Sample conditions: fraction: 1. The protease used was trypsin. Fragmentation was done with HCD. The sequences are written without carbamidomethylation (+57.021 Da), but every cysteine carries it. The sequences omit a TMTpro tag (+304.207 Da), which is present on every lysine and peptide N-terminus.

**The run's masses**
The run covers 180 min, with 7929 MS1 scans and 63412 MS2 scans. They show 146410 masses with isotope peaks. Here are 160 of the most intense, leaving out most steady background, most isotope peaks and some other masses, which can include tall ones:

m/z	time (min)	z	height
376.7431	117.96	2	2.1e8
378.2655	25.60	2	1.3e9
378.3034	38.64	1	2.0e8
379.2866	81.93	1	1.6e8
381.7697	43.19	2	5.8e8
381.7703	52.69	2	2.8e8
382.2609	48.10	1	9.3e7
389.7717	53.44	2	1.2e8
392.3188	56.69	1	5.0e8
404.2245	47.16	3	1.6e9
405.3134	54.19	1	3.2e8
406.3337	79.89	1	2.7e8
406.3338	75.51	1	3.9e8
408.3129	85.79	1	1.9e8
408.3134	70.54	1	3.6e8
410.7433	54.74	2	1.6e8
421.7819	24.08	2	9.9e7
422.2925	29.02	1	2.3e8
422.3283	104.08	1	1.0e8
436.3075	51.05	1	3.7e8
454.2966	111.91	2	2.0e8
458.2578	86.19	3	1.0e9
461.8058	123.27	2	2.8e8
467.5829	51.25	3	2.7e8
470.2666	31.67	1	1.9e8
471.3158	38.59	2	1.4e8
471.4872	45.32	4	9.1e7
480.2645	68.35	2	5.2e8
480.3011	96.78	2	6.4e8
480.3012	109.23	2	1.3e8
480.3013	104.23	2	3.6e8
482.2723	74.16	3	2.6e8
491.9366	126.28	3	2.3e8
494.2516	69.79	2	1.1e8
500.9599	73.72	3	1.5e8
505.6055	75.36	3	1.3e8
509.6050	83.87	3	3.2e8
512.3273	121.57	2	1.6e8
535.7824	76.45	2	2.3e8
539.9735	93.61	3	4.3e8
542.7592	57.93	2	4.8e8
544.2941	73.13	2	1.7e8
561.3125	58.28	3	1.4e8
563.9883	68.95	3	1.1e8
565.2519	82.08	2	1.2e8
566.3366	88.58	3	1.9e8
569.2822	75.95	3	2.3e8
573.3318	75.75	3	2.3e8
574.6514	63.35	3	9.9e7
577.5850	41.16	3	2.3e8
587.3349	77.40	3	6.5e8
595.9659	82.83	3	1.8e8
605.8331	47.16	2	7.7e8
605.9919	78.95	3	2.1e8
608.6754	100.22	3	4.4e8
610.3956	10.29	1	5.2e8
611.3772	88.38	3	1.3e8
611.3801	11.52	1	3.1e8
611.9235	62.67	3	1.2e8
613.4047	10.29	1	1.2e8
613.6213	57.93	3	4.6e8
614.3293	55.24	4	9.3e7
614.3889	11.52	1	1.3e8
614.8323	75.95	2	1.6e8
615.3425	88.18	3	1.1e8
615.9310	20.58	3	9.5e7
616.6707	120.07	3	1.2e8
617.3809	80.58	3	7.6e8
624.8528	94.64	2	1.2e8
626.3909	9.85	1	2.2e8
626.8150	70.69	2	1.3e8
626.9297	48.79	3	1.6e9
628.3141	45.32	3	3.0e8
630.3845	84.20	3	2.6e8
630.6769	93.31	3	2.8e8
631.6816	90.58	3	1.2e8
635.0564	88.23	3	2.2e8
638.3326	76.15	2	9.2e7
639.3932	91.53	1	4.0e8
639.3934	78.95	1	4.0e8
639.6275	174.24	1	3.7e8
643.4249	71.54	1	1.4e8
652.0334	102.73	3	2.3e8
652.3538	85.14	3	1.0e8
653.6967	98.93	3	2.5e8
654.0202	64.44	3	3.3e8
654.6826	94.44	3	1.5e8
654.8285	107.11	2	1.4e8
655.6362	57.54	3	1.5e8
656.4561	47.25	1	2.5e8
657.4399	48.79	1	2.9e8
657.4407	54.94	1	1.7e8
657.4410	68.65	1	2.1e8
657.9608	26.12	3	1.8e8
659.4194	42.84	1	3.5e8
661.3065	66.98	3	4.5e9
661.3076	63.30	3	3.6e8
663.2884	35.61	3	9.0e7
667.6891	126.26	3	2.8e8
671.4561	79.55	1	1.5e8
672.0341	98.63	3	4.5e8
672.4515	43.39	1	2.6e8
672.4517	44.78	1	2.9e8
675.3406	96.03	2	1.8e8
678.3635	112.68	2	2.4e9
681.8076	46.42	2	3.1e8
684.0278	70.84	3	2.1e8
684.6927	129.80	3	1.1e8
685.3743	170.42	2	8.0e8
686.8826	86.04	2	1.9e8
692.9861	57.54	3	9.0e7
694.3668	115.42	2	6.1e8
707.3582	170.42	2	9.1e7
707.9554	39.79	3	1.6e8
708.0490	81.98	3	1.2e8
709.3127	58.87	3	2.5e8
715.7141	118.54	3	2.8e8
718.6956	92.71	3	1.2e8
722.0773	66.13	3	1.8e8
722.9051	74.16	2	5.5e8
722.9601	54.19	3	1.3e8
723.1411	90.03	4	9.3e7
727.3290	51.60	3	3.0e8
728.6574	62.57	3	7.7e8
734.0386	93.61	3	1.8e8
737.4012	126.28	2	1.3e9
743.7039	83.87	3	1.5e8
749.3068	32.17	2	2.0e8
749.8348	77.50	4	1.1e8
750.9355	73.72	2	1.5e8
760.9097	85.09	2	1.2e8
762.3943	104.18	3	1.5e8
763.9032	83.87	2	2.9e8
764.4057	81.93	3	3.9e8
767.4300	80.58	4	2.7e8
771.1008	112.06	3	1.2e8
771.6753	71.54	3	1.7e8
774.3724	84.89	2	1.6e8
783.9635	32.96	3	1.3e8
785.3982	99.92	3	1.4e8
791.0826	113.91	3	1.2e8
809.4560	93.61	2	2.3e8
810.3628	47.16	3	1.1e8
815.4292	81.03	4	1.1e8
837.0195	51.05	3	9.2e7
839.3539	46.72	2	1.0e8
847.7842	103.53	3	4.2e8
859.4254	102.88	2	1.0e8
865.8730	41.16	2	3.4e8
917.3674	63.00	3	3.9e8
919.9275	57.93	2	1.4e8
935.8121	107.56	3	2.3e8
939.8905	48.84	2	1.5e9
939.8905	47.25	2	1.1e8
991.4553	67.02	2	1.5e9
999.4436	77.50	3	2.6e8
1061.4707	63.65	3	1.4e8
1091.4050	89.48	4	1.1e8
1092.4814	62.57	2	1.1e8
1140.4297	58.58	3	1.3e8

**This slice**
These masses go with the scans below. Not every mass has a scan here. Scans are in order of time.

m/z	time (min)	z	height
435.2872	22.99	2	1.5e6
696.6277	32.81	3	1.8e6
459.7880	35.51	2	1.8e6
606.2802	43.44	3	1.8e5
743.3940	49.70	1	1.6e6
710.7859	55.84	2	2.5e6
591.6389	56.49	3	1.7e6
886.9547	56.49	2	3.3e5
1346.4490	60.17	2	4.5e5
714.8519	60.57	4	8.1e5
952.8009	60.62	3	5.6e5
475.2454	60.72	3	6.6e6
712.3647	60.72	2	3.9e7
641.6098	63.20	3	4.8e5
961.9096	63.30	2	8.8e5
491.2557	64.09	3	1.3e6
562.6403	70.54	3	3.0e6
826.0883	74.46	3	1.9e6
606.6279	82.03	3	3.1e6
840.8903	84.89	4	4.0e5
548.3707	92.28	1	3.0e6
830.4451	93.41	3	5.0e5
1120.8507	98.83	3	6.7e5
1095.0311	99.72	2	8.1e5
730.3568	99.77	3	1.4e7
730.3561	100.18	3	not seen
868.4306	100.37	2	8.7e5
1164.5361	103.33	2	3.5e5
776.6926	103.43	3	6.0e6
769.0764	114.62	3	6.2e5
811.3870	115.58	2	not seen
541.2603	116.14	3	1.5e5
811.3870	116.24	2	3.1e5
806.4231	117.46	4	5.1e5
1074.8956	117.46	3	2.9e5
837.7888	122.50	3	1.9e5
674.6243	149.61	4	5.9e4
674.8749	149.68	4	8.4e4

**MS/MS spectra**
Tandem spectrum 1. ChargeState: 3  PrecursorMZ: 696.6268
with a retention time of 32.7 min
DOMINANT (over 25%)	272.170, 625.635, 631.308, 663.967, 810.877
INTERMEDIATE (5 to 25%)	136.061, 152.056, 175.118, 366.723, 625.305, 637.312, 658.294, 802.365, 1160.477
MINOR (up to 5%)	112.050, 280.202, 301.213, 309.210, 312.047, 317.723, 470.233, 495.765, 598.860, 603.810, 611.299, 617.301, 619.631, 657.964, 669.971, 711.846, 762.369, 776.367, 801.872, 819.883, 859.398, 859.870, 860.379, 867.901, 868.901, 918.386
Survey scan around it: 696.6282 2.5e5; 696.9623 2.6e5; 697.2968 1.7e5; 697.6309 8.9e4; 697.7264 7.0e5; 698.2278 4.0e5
Peptide: RRDEEFS(ph)SEES(ph)PR [good]; else RRDEEFSS(ph)EES(ph)PR [speculative]
The fragments leave the site open.
Ion assignments (first sequence): y1 at 175.12 | y2 at 272.17 | b2++ at 309.21 | b3++ at 366.72 | y4-H3PO4 at 470.23 | b5++ at 495.77 | b7-H3PO4++ at 603.81 | p-H3PO4+++ at 663.97 | b9-H3PO4++ at 711.85 | b10-H3PO4++ at 776.37 | b11-H3PO4++ at 859.87 | b11-H3PO4++ M+1 at 860.38

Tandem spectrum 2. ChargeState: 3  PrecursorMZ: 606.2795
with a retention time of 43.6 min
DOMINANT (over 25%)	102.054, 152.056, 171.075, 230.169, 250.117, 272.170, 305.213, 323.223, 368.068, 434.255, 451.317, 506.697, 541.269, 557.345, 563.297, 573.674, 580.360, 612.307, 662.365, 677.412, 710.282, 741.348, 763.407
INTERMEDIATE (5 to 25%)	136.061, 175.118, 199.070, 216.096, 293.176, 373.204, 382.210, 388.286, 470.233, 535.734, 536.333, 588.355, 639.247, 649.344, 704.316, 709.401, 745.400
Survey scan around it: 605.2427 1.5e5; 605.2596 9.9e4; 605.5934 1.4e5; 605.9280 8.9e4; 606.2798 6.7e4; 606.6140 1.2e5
Peptide: EEVTSQEAAES(ph)PR [firm]
Ion assignments: Imm-E at 102.05 | y1 at 175.12 | y2 at 272.17 | intact tag at 305.21 | b1 at 434.26 | y4-H3PO4 at 470.23 | y5-H3PO4 at 541.27 | b2 at 563.30 | y6-H3PO4 at 612.31 | y5 at 639.25 | b3 at 662.37 | y6 at 710.28 | y7-H3PO4 at 741.35 | b4-H2O at 745.40 | b4 at 763.41

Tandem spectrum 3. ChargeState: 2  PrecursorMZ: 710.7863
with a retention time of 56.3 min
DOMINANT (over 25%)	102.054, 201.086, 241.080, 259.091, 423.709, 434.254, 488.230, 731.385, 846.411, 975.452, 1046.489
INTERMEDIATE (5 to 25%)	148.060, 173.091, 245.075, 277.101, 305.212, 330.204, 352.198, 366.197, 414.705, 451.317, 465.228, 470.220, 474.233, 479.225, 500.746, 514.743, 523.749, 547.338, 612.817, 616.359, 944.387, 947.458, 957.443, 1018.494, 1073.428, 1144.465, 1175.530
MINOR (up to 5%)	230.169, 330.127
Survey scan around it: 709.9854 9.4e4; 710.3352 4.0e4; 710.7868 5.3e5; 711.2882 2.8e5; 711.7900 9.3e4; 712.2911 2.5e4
Peptide: EIS(ph)DDEAEE [firm]
Ion assignments: Imm-E at 102.05 | y1 at 148.06 | int. EA-CO at 173.09 | int. EA at 201.09 | int. DE at 245.08 | y2-H2O at 259.09 | y2 at 277.10 | intact tag at 305.21 | y3-H2O at 330.13 | b1 at 434.25 | b2 at 547.34 | b3-H3PO4 at 616.36 | b4-H3PO4 at 731.39 | b5-H3PO4 at 846.41 | b5 at 944.39 | b6-H3PO4 at 975.45 | b7-H3PO4 at 1046.49 | b6 at 1073.43 | b7 at 1144.47 | b8-H3PO4 at 1175.53

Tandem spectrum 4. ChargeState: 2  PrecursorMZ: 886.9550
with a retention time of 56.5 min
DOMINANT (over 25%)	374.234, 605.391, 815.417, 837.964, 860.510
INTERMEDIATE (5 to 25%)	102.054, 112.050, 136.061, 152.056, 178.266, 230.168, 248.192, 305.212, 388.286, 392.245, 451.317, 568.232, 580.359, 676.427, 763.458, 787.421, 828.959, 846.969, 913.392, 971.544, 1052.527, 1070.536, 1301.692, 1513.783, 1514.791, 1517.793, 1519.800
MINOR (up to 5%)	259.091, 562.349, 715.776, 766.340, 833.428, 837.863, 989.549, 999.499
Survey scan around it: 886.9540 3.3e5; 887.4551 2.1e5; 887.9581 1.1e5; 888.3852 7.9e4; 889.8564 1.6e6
Peptide: S(ph)PSQEPSAPGK [firm]
Ion assignments: Imm-E at 102.05 | intact tag at 305.21 | y1 at 451.32 | y3 at 605.39 | y4 at 676.43 | y5 at 763.46 | b4-H2O at 766.34 | b5-H3PO4 at 815.42 | p-H3PO4++ at 837.96 | y6 at 860.51 | b5 at 913.39 | y7-H2O at 971.54 | y7 at 989.55 | b7-H3PO4 at 999.50 | b8-H3PO4 at 1070.54 | y10 at 1301.69

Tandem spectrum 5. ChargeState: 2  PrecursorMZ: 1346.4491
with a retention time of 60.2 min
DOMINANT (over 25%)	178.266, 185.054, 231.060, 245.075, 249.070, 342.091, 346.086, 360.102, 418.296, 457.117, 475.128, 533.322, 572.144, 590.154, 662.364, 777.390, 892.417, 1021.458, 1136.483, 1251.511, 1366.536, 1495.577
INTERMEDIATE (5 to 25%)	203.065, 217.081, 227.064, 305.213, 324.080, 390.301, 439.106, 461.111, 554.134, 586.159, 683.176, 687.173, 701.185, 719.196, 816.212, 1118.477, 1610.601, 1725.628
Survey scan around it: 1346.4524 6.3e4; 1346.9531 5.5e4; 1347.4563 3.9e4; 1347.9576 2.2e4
Peptide: LDEDDEDDDEDDEDDEDDDD [firm]
Ion assignments: int. DE-CO at 217.08 | int. DE-H2O at 227.06 | y2-H2O at 231.06 | int. DE at 245.08 | y2 at 249.07 | intact tag at 305.21 | int. DED-H2O at 342.09 | y3-H2O at 346.09 | int. DED at 360.10 | a1 at 390.30 | b1 at 418.30 | y4-H2O at 461.11 | int. DEDD at 475.13 | b2 at 533.32 | y5-H2O at 590.15 | b3 at 662.36 | b4 at 777.39 | b5 at 892.42 | b6 at 1021.46 | b7-H2O at 1118.48 | b7 at 1136.48 | b8 at 1251.51 | b9 at 1366.54 | b10 at 1495.58 | b11 at 1610.60 | b12 at 1725.63

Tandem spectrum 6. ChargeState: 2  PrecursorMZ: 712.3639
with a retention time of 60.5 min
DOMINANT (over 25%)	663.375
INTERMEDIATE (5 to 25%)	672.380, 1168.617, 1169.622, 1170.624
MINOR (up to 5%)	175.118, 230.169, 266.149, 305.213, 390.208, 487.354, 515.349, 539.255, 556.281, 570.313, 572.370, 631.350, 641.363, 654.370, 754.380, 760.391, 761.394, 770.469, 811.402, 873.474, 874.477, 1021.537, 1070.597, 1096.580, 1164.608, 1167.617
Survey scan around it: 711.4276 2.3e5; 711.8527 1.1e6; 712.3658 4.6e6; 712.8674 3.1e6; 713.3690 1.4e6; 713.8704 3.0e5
Peptide: PLGPTPS(ph)QSR [fair]
Ion assignments: y1 at 175.12 | intact tag at 305.21 | y3 at 390.21 | a2 at 487.35 | b2 at 515.35 | y5-H3PO4 at 556.28 | b3 at 572.37 | p-H3PO4++ at 663.38 | y7-H3PO4 at 754.38 | b5 at 770.47 | y8-H3PO4 at 811.40

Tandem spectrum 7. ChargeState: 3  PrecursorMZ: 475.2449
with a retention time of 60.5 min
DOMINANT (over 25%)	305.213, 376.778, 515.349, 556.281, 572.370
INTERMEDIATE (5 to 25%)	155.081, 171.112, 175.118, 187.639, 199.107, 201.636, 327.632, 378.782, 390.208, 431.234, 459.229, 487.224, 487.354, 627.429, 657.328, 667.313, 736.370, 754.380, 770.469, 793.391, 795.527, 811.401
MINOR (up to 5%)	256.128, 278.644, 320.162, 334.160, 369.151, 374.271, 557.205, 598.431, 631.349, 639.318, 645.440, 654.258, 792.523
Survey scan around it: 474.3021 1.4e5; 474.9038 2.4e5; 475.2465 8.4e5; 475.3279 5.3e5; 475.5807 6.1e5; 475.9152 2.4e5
Peptide: PLGPTPS(ph)QSR [fair]; else PLGPTPSQS(ph)R [speculative]
The fragments leave the site open.
Ion assignments (first sequence): int. GP at 155.08 | int. LG at 171.11 | y1 at 175.12 | int. PT at 199.11 | int. GPT at 256.13 | y5-H3PO4++ at 278.64 | intact tag at 305.21 | y5++ at 327.63 | y6-H2O++ at 369.15 | a1 at 374.27 | y3 at 390.21 | y4-H3PO4 at 459.23 | a2 at 487.35 | b2 at 515.35 | y5-H3PO4 at 556.28 | y4 at 557.21 | b3 at 572.37 | y5 at 654.26 | y6-H3PO4 at 657.33 | y7-H3PO4 at 754.38 | b5 at 770.47 | y8-H3PO4 at 811.40

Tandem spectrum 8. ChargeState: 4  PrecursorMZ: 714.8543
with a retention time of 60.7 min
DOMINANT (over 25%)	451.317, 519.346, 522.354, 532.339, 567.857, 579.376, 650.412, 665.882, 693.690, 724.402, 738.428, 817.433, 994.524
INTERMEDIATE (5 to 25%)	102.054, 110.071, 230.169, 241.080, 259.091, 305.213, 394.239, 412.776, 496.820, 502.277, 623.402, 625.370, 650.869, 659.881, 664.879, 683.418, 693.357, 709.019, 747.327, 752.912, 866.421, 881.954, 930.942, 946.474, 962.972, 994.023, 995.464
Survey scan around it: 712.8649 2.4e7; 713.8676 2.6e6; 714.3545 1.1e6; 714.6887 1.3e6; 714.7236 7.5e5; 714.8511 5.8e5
Peptide: SKPAAADS(ph)EGEEEEDTAK [firm]
Ion assignments: Imm-E at 102.05 | int. EE-H2O at 241.08 | int. EE at 259.09 | intact tag at 305.21 | b2++ at 412.78 | y1 at 451.32 | b4++ at 496.82 | y2 at 522.35 | b5++ at 532.34 | b6++ at 567.86 | y3 at 623.40 | b7++ at 625.37 | b8-H3PO4++ at 659.88 | b9-H3PO4++ at 724.40 | y4 at 738.43 | b10-H3PO4++ at 752.91 | b11-H3PO4++ at 817.43 | b11++ at 866.42 | b12-H3PO4++ at 881.95 | b12++ at 930.94 | b13-H3PO4++ at 946.47 | b13++ at 995.46

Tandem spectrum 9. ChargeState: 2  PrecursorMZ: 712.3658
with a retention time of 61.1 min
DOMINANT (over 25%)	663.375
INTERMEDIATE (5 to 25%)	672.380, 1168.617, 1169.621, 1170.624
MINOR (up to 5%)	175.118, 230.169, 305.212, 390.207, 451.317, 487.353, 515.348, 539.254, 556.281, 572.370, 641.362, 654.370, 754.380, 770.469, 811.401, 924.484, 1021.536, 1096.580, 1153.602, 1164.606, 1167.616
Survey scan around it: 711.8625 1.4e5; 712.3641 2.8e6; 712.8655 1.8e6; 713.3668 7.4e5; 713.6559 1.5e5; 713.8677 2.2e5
Peptide: PLGPTPS(ph)QSR [good]
Ion assignments: y1 at 175.12 | intact tag at 305.21 | y3 at 390.21 | a2 at 487.35 | b2 at 515.35 | y5-H3PO4 at 556.28 | b3 at 572.37 | p-H3PO4++ at 663.38 | y7-H3PO4 at 754.38 | b5 at 770.47 | y8-H3PO4 at 811.40 | y9-H3PO4 at 924.48

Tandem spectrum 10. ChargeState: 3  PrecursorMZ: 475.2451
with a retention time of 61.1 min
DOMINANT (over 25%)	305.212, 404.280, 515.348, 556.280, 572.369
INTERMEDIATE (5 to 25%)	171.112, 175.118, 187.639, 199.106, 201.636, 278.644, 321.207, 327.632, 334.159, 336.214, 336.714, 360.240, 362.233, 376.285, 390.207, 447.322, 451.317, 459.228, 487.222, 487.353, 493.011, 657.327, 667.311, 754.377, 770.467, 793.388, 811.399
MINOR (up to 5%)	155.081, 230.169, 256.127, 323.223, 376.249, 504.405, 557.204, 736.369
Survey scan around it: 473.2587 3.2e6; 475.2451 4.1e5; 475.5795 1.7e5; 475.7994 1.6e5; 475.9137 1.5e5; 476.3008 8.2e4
The same neutral mass as scan 9, in a different charge state and at about the same time. Shared peaks include that scan's b2, b3, b5, y1 and y3.
Peptide: PLGPTPS(ph)QSR [fair]; else PLGPTPSQS(ph)R [speculative]
The fragments leave the site open.
Ion assignments (first sequence): int. GP at 155.08 | int. LG at 171.11 | y1 at 175.12 | int. PT at 199.11 | int. GPT at 256.13 | y5-H3PO4++ at 278.64 | intact tag at 305.21 | y5++ at 327.63 | y3 at 390.21 | y4-H3PO4 at 459.23 | a2 at 487.35 | b2 at 515.35 | y5-H3PO4 at 556.28 | y4 at 557.20 | b3 at 572.37 | y6-H3PO4 at 657.33 | y7-H3PO4 at 754.38 | b5 at 770.47 | y8-H3PO4 at 811.40

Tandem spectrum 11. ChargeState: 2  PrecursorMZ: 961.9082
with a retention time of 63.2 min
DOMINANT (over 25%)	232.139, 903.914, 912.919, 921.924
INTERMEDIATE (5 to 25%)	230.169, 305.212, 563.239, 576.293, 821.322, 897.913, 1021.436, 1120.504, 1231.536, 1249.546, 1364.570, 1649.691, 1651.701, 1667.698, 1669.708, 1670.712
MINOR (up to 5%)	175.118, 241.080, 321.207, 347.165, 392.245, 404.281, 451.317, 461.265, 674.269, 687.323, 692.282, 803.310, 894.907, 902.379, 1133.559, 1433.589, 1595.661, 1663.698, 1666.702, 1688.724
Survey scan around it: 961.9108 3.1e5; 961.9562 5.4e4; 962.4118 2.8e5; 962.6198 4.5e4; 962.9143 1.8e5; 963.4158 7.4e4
Peptide: SS(ph)DEVSLEESEDGR [firm]
Ion assignments: y1 at 175.12 | y2 at 232.14 | intact tag at 305.21 | y3 at 347.17 | b1 at 392.25 | b2-H3PO4 at 461.27 | y5 at 563.24 | b3-H3PO4 at 576.29 | b3 at 674.27 | y6 at 692.28 | b4 at 803.31 | y7 at 821.32 | b5 at 902.38 | p-H3PO4++ at 912.92 | y9 at 1021.44 | y10 at 1120.50 | b8-H3PO4 at 1133.56 | b8 at 1231.54 | y11 at 1249.55 | y12 at 1364.57 | y13-H3PO4 at 1433.59

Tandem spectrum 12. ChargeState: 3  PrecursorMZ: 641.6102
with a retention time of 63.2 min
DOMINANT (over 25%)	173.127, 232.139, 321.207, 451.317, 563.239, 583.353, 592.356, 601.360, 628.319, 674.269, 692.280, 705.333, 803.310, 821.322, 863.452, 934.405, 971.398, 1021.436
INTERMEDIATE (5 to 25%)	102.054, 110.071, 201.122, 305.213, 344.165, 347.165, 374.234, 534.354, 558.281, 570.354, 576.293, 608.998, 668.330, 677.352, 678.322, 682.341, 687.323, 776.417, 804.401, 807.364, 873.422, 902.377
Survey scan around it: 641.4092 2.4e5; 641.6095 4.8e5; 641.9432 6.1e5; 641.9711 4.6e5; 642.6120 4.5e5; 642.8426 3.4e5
The same neutral mass as scan 11, in a different charge state and at about the same time. A modification may sit on another residue here, which would move the fragments between the two sites. The peaks in common include scan 11's b4, b5, y2, y3, y5, y6, y7 and y9.
Peptide: S(ph)SDEVSLEESEDGR [fair]; else SS(ph)DEVSLEESEDGR [speculative]
The fragments leave the site open.
Ion assignments (first sequence): Imm-E at 102.05 | int. SL-CO at 173.13 | int. SL at 201.12 | y2 at 232.14 | intact tag at 305.21 | y3 at 347.17 | y5 at 563.24 | b3-H3PO4 at 576.29 | b3 at 674.27 | y6 at 692.28 | b4-H3PO4 at 705.33 | b4 at 803.31 | b5-H3PO4 at 804.40 | y7 at 821.32 | b5 at 902.38 | y8 at 934.41 | b6-H2O at 971.40 | y9 at 1021.44

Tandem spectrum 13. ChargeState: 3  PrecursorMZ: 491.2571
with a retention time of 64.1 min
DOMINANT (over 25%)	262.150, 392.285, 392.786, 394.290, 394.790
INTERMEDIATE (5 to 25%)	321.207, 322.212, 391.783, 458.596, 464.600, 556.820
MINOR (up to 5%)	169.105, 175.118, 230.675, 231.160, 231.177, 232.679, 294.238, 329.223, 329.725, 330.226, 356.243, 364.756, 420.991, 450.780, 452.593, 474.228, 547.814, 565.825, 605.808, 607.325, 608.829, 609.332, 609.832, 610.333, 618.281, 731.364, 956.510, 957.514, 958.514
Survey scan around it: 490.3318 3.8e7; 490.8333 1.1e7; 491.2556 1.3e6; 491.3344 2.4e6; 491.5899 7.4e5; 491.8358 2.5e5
Peptide: RLS(ph)LGSPDSR [firm]
Ion assignments: y1 at 175.12 | b1++ at 231.16 | y2 at 262.15 | b3-H3PO4++ at 322.21 | b6-H3PO4++ at 450.78 | p-H3PO4+++ at 458.60 | y4 at 474.23 | b8-H3PO4++ at 556.82 | b8++ at 605.81 | y6 at 618.28 | y7 at 731.36

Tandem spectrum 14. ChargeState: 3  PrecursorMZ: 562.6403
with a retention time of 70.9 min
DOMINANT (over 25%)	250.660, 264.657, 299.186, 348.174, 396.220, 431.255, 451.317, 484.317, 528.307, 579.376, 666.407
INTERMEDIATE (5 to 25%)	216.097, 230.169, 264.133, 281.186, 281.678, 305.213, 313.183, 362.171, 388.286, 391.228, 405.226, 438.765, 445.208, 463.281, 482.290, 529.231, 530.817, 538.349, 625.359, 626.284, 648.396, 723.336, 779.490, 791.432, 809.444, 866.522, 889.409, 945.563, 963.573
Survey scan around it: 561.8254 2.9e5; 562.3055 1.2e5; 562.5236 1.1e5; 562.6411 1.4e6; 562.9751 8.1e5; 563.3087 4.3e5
Peptide: GS(ph)PPPSLSQK [good]
Ion assignments: int. SQ at 216.10 | y2-NH3++ at 281.68 | intact tag at 305.21 | b2-H3PO4 at 431.26 | y1 at 451.32 | y6++ at 482.29 | b3-H3PO4 at 528.31 | b2 at 529.23 | y7++ at 530.82 | y2 at 579.38 | b4-H3PO4 at 625.36 | b3 at 626.28 | y3-H2O at 648.40 | y3 at 666.41 | b4 at 723.34 | y4 at 779.49 | b6-H3PO4 at 809.44 | y5 at 866.52 | b6-H2O at 889.41 | y6-H2O at 945.56 | y6 at 963.57

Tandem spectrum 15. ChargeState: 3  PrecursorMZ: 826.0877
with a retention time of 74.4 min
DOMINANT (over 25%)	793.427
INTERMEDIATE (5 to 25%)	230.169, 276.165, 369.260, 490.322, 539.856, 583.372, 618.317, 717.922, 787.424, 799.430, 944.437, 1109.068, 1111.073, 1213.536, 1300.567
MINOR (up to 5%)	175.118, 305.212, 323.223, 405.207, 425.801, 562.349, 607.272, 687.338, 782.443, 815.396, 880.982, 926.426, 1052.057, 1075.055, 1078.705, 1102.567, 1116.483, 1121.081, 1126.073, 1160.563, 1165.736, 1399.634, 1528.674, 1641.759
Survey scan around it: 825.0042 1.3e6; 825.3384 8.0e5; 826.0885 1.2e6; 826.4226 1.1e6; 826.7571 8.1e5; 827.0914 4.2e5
Peptide: KLEVSPGDEQS(ph)NVETR [firm]
Ion assignments: y1 at 175.12 | y2 at 276.17 | intact tag at 305.21 | b1++ at 369.26 | y3 at 405.21 | b2++ at 425.80 | b3++ at 490.32 | b4++ at 539.86 | b5++ at 583.37 | y11-H3PO4++ at 607.27 | y5 at 618.32 | y6-H3PO4 at 687.34 | b8++ at 717.92 | b9++ at 782.44 | p-H3PO4+++ at 793.43 | y7-H3PO4 at 815.40 | b11-H3PO4++ at 880.98 | y8-H3PO4 at 944.44 | b14-H3PO4++ at 1052.06 | b4 at 1078.71 | y10-H3PO4 at 1116.48 | b5 at 1165.74 | y11-H3PO4 at 1213.54 | y12-H3PO4 at 1300.57 | y13-H3PO4 at 1399.63 | y14-H3PO4 at 1528.67 | y15-H3PO4 at 1641.76

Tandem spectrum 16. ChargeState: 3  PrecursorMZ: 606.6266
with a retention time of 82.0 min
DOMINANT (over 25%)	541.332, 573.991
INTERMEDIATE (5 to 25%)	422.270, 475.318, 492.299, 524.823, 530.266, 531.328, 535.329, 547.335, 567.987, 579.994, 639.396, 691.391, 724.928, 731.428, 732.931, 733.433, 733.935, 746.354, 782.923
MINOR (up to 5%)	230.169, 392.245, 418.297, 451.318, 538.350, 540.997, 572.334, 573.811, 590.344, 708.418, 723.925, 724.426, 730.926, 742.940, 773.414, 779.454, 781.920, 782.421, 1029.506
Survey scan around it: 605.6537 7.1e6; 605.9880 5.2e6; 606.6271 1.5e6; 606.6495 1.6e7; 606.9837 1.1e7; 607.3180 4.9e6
Peptide: SPTTPSVFS(ph)PSGNR [fair]
Ion assignments: b1 at 392.25 | y5 at 530.27 | b3-H2O at 572.33 | b3 at 590.34 | b4 at 691.39 | y7-H3PO4 at 746.35 | y10-H3PO4 at 1029.51

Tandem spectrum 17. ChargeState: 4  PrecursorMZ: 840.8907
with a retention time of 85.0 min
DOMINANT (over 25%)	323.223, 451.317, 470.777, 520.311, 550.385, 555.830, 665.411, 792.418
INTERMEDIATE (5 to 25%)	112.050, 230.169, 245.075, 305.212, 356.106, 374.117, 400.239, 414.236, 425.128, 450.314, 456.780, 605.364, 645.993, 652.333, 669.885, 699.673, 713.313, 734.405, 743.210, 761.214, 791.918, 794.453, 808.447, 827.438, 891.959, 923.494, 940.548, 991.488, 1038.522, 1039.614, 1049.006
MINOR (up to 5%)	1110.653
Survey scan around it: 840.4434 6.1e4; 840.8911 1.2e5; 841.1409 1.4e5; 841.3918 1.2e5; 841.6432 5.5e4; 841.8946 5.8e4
Peptide: ISGQHLVAVEEDAES(ph)EDEDEEDVK [firm]
Ion assignments: int. ED at 245.08 | intact tag at 305.21 | int. EED-H2O at 356.11 | int. EED at 374.12 | b5++ at 414.24 | y1 at 451.32 | b6++ at 470.78 | b7++ at 520.31 | y2 at 550.39 | b8++ at 555.83 | b9++ at 605.36 | y3 at 665.41 | b10++ at 669.89 | b11++ at 734.41 | b12++ at 791.92 | b12++ M+1 at 792.42 | y4 at 794.45 | b13++ at 827.44 | b14++ at 891.96 | y5 at 923.49 | b6 at 940.55 | y6 at 1038.52 | b7 at 1039.61 | b8 at 1110.65

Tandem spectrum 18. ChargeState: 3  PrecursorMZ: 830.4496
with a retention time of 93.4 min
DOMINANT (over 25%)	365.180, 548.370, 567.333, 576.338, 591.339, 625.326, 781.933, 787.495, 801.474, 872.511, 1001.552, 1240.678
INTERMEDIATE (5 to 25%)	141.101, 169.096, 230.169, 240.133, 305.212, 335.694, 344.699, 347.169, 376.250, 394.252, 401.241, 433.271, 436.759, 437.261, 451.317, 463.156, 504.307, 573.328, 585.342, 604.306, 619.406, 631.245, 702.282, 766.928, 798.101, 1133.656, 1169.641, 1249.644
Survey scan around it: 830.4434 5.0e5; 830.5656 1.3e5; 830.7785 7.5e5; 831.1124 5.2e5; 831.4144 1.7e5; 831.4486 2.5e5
Peptide: AGASPLAEPAAPPST(ph)PAAPK [fair]; else AGASPLAEPAAPPS(ph)TPAAPK [speculative]
The fragments leave the site open.
Ion assignments (first sequence): int. PA-CO at 141.10 | int. PA at 169.10 | int. PAA at 240.13 | intact tag at 305.21 | b1 at 376.25 | y5++ at 394.25 | b2 at 433.27 | y1 at 451.32 | int. PPST(ph) at 463.16 | b3 at 504.31 | y2 at 548.37 | b4-H2O at 573.33 | y9-H3PO4++ at 576.34 | b4 at 591.34 | y3 at 619.41 | y9++ at 625.33 | int. PPST(ph)PA at 631.25 | y5 at 787.50 | b6 at 801.47 | b7 at 872.51 | b8 at 1001.55 | b10 at 1169.64 | b11 at 1240.68 | y9 at 1249.64

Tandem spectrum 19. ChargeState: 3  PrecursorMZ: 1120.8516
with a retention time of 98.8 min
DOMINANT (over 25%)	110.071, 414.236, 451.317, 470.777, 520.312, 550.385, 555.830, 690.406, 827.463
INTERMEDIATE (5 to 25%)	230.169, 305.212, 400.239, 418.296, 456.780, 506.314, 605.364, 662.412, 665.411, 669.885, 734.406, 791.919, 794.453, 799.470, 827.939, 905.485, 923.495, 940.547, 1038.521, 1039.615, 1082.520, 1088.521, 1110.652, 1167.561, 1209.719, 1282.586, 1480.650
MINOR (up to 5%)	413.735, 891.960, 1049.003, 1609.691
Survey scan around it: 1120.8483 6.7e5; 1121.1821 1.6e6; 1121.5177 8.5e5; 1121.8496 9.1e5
Same neutral mass as scan 17, at another charge, but 14 min later. The peaks in common include scan 17's b12++, b14++, y1, y2, y3, y4, y5 and y6.
Peptide: ISGQHLVAVEEDAES(ph)EDEDEEDVK [firm]
Ion assignments: Imm-H at 110.07 | intact tag at 305.21 | b5++ at 414.24 | b1 at 418.30 | y1 at 451.32 | b6++ at 470.78 | b7++ at 520.31 | y2 at 550.39 | b8++ at 555.83 | b9++ at 605.36 | a4 at 662.41 | y3 at 665.41 | b10++ at 669.89 | b4 at 690.41 | b11++ at 734.41 | b12++ at 791.92 | y4 at 794.45 | a5 at 799.47 | b5 at 827.46 | b14++ at 891.96 | y5-H2O at 905.49 | y5 at 923.50 | b6 at 940.55 | y6 at 1038.52 | b7 at 1039.62 | b8 at 1110.65 | y7 at 1167.56 | b9 at 1209.72 | y8 at 1282.59 | y10-H3PO4 at 1480.65 | y11-H3PO4 at 1609.69

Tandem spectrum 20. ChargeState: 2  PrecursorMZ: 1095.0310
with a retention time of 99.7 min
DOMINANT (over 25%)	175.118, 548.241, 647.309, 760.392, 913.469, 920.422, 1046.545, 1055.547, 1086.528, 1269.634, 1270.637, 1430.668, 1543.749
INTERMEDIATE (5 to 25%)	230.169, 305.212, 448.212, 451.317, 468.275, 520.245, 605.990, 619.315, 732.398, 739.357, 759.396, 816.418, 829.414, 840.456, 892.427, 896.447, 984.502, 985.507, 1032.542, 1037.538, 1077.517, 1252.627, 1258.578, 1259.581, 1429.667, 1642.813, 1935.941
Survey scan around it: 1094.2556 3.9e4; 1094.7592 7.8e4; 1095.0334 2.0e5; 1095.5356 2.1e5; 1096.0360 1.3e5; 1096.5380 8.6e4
Peptide: Y(ph)VLCPSTAPGPTLSADR [firm]
Ion assignments: y1 at 175.12 | intact tag at 305.21 | y4 at 448.21 | a1 at 520.25 | b1 at 548.24 | a2 at 619.32 | b2 at 647.31 | a3 at 732.40 | y7 at 759.40 | b3 at 760.39 | y8 at 816.42 | a4 at 892.43 | y9-NH3 at 896.45 | y9 at 913.47 | b4 at 920.42 | y10 at 984.50 | b8-H2O at 1258.58 | b8-H2O M+1 at 1259.58 | y13 at 1269.63 | y14 at 1429.67 | b10 at 1430.67

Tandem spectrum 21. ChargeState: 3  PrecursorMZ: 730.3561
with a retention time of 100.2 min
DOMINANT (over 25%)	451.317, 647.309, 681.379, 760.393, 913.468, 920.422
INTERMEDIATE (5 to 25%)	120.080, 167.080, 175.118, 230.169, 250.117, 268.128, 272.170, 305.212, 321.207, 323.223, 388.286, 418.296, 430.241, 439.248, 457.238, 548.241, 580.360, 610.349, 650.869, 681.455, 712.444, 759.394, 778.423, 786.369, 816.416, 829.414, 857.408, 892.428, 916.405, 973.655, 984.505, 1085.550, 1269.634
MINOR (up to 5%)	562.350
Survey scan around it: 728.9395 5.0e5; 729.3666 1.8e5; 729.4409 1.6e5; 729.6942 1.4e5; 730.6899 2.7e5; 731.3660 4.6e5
The same neutral mass as scan 20, in a different charge state and at about the same time. Recurring here: that scan's b3, b4, y1, y7, y8, y9, y10 and y13.
Peptide: Y(ph)VLCPSTAPGPTLSADR [firm]
Ion assignments: y1 at 175.12 | intact tag at 305.21 | y9++ at 457.24 | b1 at 548.24 | b2 at 647.31 | y7 at 759.39 | b3 at 760.39 | y8 at 816.42 | a4 at 892.43 | y9 at 913.47 | b4 at 920.42 | y10 at 984.51 | y11 at 1085.55 | y13 at 1269.63

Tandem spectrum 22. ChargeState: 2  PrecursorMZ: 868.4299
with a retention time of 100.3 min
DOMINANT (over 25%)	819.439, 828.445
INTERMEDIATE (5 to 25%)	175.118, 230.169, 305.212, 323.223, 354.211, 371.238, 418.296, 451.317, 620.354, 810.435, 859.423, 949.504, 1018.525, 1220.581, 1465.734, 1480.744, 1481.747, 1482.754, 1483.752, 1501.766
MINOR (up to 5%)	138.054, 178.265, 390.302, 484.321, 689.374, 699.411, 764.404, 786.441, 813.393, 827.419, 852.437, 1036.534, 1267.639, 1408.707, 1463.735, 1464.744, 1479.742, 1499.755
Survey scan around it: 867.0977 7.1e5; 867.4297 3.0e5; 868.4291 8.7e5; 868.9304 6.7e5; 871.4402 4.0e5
Peptide: LSDS(ph)YSNTLPVR [firm]
Ion assignments: y1 at 175.12 | intact tag at 305.21 | y3-NH3 at 354.21 | y3 at 371.24 | a1 at 390.30 | b1 at 418.30 | y4 at 484.32 | b3 at 620.35 | b4-H3PO4 at 689.37 | y6 at 699.41 | y7 at 786.44 | p-H3PO4++ at 819.44 | b5-H3PO4 at 852.44 | p-H2O++ at 859.42 | y8 at 949.50 | y9-H3PO4 at 1018.53 | y11-H3PO4 at 1220.58 | b9-H3PO4 at 1267.64

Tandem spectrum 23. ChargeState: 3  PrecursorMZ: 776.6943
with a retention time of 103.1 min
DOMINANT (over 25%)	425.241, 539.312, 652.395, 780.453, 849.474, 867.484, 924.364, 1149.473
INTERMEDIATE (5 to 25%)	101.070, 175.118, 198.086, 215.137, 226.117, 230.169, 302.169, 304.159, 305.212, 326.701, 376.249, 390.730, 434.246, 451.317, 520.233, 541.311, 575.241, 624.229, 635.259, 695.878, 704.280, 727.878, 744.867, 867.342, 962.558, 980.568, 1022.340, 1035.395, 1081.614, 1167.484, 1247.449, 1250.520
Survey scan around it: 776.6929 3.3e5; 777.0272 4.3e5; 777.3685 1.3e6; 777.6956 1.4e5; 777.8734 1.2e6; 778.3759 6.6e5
Peptide: AYLQSITPQGYS(ph)DSEER [firm]
Ion assignments: Imm-Q at 101.07 | y1 at 175.12 | int. IT at 215.14 | int. PQ at 226.12 | int. SIT at 302.17 | y2 at 304.16 | intact tag at 305.21 | b1 at 376.25 | y4 at 520.23 | b2 at 539.31 | y10-H3PO4++ at 575.24 | y10++ at 624.23 | y5 at 635.26 | b3 at 652.40 | y6-H3PO4 at 704.28 | b4 at 780.45 | b5-H2O at 849.47 | y7-H3PO4 at 867.34 | b5 at 867.48 | y8-H3PO4 at 924.36 | b6-H2O at 962.56 | b6 at 980.57 | y8 at 1022.34 | b7 at 1081.61 | y10-H3PO4 at 1149.47 | y10 at 1247.45 | y11-H3PO4 at 1250.52

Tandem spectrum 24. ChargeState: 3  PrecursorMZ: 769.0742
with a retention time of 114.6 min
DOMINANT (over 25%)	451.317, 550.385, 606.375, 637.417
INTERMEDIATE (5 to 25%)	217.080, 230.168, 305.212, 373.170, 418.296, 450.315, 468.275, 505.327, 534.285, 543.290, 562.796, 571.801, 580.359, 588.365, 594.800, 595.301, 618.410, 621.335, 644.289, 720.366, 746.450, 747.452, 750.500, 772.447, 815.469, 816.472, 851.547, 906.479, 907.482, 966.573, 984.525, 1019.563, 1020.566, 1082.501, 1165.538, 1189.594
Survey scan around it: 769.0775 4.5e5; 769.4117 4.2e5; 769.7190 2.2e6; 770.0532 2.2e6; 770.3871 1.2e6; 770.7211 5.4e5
Peptide: LSTPS(ph)PDTGVDTISVK [firm]
Ion assignments: int. DT at 217.08 | intact tag at 305.21 | int. DTGV at 373.17 | b1 at 418.30 | y1 at 451.32 | b2 at 505.33 | y2 at 550.39 | b3-H2O at 588.37 | b3 at 606.38 | y3 at 637.42 | y4 at 750.50 | b5-H3PO4 at 772.45 | y5 at 851.55 | y6 at 966.57 | b7-H3PO4 at 984.53 | b7 at 1082.50 | b8-H2O at 1165.54

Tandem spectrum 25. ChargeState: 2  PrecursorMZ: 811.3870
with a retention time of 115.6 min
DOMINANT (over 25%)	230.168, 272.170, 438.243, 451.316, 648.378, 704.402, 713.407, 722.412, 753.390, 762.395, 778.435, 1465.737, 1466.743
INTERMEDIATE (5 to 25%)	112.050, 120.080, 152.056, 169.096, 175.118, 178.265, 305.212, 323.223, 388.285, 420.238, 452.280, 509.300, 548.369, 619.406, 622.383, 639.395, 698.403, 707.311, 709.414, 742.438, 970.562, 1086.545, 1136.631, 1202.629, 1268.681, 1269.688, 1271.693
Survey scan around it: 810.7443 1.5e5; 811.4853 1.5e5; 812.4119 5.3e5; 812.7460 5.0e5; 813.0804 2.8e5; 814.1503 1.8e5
Peptide: FGLSS(ph)PLPS(ph)PR [firm]
Ion assignments: Imm-F at 120.08 | y1 at 175.12 | y2 at 272.17 | intact tag at 305.21 | y4-H3PO4 at 438.24 | b1 at 452.28 | b2 at 509.30 | b3 at 622.38 | y6-H3PO4 at 648.38 | b4 at 709.41 | p-H3PO4++ at 762.40 | b5-H3PO4 at 778.44 | b7 at 1086.55

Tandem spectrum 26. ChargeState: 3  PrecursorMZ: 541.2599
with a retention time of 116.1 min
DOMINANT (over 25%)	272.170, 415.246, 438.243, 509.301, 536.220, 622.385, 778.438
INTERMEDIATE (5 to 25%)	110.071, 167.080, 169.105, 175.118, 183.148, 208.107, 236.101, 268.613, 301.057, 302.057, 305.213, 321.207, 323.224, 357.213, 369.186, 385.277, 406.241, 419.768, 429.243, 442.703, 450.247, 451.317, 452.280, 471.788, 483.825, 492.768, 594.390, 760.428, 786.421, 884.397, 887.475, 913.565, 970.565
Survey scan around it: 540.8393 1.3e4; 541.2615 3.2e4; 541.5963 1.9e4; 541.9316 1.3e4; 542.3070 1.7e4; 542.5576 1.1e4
The same neutral mass as scan 25, at another charge. Shared peaks include that scan's b1, b2, b3, y1 and y2.
Peptide: FGLSS(ph)PLPS(ph)PR [good]; else FGLS(ph)SPLPS(ph)PR [speculative]
The fragments leave the site open.
Ion assignments (first sequence): y1 at 175.12 | y4++ at 268.61 | y2 at 272.17 | intact tag at 305.21 | y4-H3PO4 at 438.24 | b1 at 452.28 | b2 at 509.30 | y4 at 536.22 | a3 at 594.39 | b3 at 622.39 | b5-H3PO4 at 778.44

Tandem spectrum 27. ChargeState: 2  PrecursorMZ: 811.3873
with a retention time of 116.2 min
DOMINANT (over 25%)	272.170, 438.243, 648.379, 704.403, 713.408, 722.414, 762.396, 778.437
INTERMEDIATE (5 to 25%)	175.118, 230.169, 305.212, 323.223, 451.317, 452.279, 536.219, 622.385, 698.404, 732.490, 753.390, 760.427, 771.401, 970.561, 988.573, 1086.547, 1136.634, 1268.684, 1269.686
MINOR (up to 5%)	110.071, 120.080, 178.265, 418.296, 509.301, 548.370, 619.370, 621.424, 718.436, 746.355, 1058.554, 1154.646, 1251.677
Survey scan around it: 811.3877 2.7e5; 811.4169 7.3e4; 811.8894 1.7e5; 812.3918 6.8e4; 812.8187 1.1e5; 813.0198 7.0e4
The same precursor as scan 25. The peaks in common include that scan's b1, b2, b3, b7, y1 and y2.
Peptide: FGLSS(ph)PLPS(ph)PR [good]; else FGLS(ph)SPLPS(ph)PR [speculative]
The fragments leave the site open.
Ion assignments (first sequence): Imm-F at 120.08 | y1 at 175.12 | y2 at 272.17 | intact tag at 305.21 | y4-H3PO4 at 438.24 | b1 at 452.28 | b2 at 509.30 | y4 at 536.22 | b3 at 622.39 | y6-H3PO4 at 648.38 | y6 at 746.36 | p-H3PO4++ at 762.40 | b5-H3PO4 at 778.44 | b7-H3PO4 at 988.57 | a7 at 1058.55 | b7 at 1086.55

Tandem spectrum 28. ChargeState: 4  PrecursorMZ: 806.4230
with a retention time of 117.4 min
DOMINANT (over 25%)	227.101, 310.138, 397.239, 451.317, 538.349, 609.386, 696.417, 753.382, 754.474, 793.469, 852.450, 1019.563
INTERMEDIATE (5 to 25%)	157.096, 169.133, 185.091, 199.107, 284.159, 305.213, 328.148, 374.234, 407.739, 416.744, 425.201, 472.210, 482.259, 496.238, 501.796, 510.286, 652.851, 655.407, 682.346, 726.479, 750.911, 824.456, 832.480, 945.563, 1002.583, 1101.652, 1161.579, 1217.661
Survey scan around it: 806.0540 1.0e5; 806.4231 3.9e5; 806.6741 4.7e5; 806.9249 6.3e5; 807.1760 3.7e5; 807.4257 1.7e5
Peptide: S(ph)PIAVPETVSVGSNPVSPTPEPSASK [firm]
Ion assignments: int. VG at 157.10 | int. SP at 185.09 | int. PT at 199.11 | int. PE at 227.10 | int. PVS at 284.16 | intact tag at 305.21 | int. PET-H2O at 310.14 | int. PET at 328.15 | y5++ at 397.24 | int. PTPE at 425.20 | y1 at 451.32 | b1 at 472.21 | int. PVSPT at 482.26 | y7++ at 510.29 | y2 at 538.35 | y3 at 609.39 | y10++ at 652.85 | b4-H3PO4 at 655.41 | b3 at 682.35 | y4 at 696.42 | y12++ at 750.91 | b4 at 753.38 | b5-H3PO4 at 754.47 | y5 at 793.47 | a5 at 824.46 | b5 at 852.45 | y7 at 1019.56 | b8-H2O at 1161.58 | y9 at 1217.66

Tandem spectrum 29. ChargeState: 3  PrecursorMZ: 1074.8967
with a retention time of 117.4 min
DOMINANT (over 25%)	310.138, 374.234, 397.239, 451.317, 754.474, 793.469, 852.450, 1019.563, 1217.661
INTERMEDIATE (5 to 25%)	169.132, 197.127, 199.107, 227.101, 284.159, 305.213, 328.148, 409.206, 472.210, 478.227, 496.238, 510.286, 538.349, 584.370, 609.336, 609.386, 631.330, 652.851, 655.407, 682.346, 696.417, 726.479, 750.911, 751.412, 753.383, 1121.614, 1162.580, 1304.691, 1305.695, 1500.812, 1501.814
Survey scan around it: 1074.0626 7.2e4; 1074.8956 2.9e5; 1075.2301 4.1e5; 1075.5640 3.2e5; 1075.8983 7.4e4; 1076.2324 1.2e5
Same neutral mass as scan 28, at another charge and at about the same time. Shared peaks include that scan's y4, y5, y5++, y7, y7++, y9, y10++ and y12++.
Peptide: S(ph)PIAVPETVSVGSNPVSPTPEPSASK [firm]
Ion assignments: int. VP-CO at 169.13 | int. VP at 197.13 | int. PT at 199.11 | int. PE at 227.10 | int. PVS at 284.16 | intact tag at 305.21 | int. PET-H2O at 310.14 | int. PET at 328.15 | y5++ at 397.24 | y1 at 451.32 | b1 at 472.21 | y7++ at 510.29 | y2 at 538.35 | b3-H3PO4 at 584.37 | y9++ at 609.34 | y3 at 609.39 | y10++ at 652.85 | b4-H3PO4 at 655.41 | b3 at 682.35 | y4 at 696.42 | y12++ at 750.91 | y12++ M+1 at 751.41 | b4 at 753.38 | b5-H3PO4 at 754.47 | y5 at 793.47 | b5 at 852.45 | y7 at 1019.56 | y9 at 1217.66 | y10 at 1304.69 | y10 M+1 at 1305.70 | y12 at 1500.81 | y12 M+1 at 1501.81

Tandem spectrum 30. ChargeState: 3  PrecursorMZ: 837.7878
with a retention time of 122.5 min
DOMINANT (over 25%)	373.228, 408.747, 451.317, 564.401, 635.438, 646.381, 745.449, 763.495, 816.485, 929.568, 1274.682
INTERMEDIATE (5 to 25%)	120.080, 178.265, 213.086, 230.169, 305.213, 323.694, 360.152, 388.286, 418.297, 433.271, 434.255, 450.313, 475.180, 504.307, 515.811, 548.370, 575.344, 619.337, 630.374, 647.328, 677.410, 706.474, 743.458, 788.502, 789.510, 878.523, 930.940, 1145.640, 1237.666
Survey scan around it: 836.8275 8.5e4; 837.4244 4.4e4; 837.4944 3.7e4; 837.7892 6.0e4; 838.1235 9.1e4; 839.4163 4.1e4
Peptide: QAAAVALTDEPDFDGAALK [firm]
Ion assignments: Imm-F at 120.08 | int. PD at 213.09 | intact tag at 305.21 | int. PDF at 360.15 | b1 at 433.27 | y1 at 451.32 | int. PDFD at 475.18 | b2 at 504.31 | y2 at 564.40 | b3 at 575.34 | y9++ at 619.34 | y3 at 635.44 | b4 at 646.38 | y4 at 706.47 | b5 at 745.45 | y5 at 763.50 | b6 at 816.49 | y6 at 878.52 | b7 at 929.57 | b9 at 1145.64 | y9 at 1237.67 | b10 at 1274.68

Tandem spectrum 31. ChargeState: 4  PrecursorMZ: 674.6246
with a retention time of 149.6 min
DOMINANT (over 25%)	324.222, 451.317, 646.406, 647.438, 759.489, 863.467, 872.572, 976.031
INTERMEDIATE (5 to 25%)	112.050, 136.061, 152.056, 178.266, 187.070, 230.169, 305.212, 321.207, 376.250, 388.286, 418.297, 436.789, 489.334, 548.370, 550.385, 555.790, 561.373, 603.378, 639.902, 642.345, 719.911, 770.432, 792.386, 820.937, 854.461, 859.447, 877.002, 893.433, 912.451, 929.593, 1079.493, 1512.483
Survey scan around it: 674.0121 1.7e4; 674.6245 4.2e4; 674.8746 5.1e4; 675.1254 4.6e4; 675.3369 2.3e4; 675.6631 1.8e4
Peptide: ILDILGETCKS(ph)EPVK selected as M+1 [tentative]; else ILDILGET(ph)CKSEPVK selected as M+1 [speculative]
The fragments leave the site open.
Ion assignments (first sequence): int. GE at 187.07 | intact tag at 305.21 | y3++ at 324.22 | b1 at 418.30 | y1 at 451.32 | y2 at 550.39 | b3 at 646.41 | y3 at 647.44 | b4 at 759.49 | b5 at 872.57 | b6 at 929.59

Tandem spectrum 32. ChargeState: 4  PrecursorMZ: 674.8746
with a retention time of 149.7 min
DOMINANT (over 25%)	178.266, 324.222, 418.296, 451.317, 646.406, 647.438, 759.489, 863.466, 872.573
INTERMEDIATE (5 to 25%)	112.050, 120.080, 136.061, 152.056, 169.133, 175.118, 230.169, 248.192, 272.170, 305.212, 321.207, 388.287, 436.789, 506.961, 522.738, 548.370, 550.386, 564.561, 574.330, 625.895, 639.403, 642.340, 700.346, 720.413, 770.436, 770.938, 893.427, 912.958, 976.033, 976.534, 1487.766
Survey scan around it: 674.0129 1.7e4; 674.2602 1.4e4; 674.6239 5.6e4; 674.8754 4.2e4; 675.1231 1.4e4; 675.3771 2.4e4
Peptide: ILDILGETCKS(ph)EPVK selected as M+2 [fair]; else ILDILGET(ph)CKSEPVK selected as M+2 [speculative]
The fragments leave the site open.
Ion assignments (first sequence): intact tag at 305.21 | y3++ at 324.22 | b1 at 418.30 | y1 at 451.32 | y2 at 550.39 | y6-H3PO4++ at 639.40 | b3 at 646.41 | y3 at 647.44 | b4 at 759.49 | b5 at 872.57

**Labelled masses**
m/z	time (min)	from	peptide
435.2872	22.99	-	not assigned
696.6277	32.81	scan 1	RRDEEFS(ph)SEES(ph)PR (site uncertain)
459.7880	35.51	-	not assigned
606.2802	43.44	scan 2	EEVTSQEAAES(ph)PR
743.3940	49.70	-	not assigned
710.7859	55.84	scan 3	EIS(ph)DDEAEE
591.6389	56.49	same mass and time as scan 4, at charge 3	S(ph)PSQEPSAPGK
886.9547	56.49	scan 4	S(ph)PSQEPSAPGK
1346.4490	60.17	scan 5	LDEDDEDDDEDDEDDEDDDD
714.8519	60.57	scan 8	SKPAAADS(ph)EGEEEEDTAK
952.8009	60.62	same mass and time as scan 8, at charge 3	SKPAAADS(ph)EGEEEEDTAK
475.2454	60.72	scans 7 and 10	PLGPTPS(ph)QSR (site uncertain)
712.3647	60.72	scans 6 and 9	PLGPTPS(ph)QSR
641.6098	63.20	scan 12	S(ph)SDEVSLEESEDGR (site uncertain)
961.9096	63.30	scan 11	SS(ph)DEVSLEESEDGR
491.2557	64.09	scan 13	RLS(ph)LGSPDSR
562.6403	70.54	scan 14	GS(ph)PPPSLSQK
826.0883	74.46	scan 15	KLEVSPGDEQS(ph)NVETR
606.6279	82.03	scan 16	SPTTPSVFS(ph)PSGNR (uncertain)
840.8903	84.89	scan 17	ISGQHLVAVEEDAES(ph)EDEDEEDVK
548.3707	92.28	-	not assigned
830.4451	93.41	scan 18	AGASPLAEPAAPPST(ph)PAAPK (site uncertain)
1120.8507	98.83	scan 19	ISGQHLVAVEEDAES(ph)EDEDEEDVK
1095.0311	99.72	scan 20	Y(ph)VLCPSTAPGPTLSADR
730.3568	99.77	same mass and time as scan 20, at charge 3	Y(ph)VLCPSTAPGPTLSADR
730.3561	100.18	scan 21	Y(ph)VLCPSTAPGPTLSADR
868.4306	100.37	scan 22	LSDS(ph)YSNTLPVR
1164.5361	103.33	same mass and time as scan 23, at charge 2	AYLQSITPQGYS(ph)DSEER
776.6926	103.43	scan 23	AYLQSITPQGYS(ph)DSEER
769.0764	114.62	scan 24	LSTPS(ph)PDTGVDTISVK
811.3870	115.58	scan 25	FGLSS(ph)PLPS(ph)PR
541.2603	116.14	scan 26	FGLSS(ph)PLPS(ph)PR (site uncertain)
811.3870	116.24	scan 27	FGLSS(ph)PLPS(ph)PR (site uncertain)
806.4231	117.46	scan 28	S(ph)PIAVPETVSVGSNPVSPTPEPSASK
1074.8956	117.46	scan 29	S(ph)PIAVPETVSVGSNPVSPTPEPSASK
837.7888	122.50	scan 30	QAAAVALTDEPDFDGAALK
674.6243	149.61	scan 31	ILDILGETCKS(ph)EPVK selected as M+1 (site uncertain)
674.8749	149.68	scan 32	ILDILGETCKS(ph)EPVK selected as M+2 (site uncertain)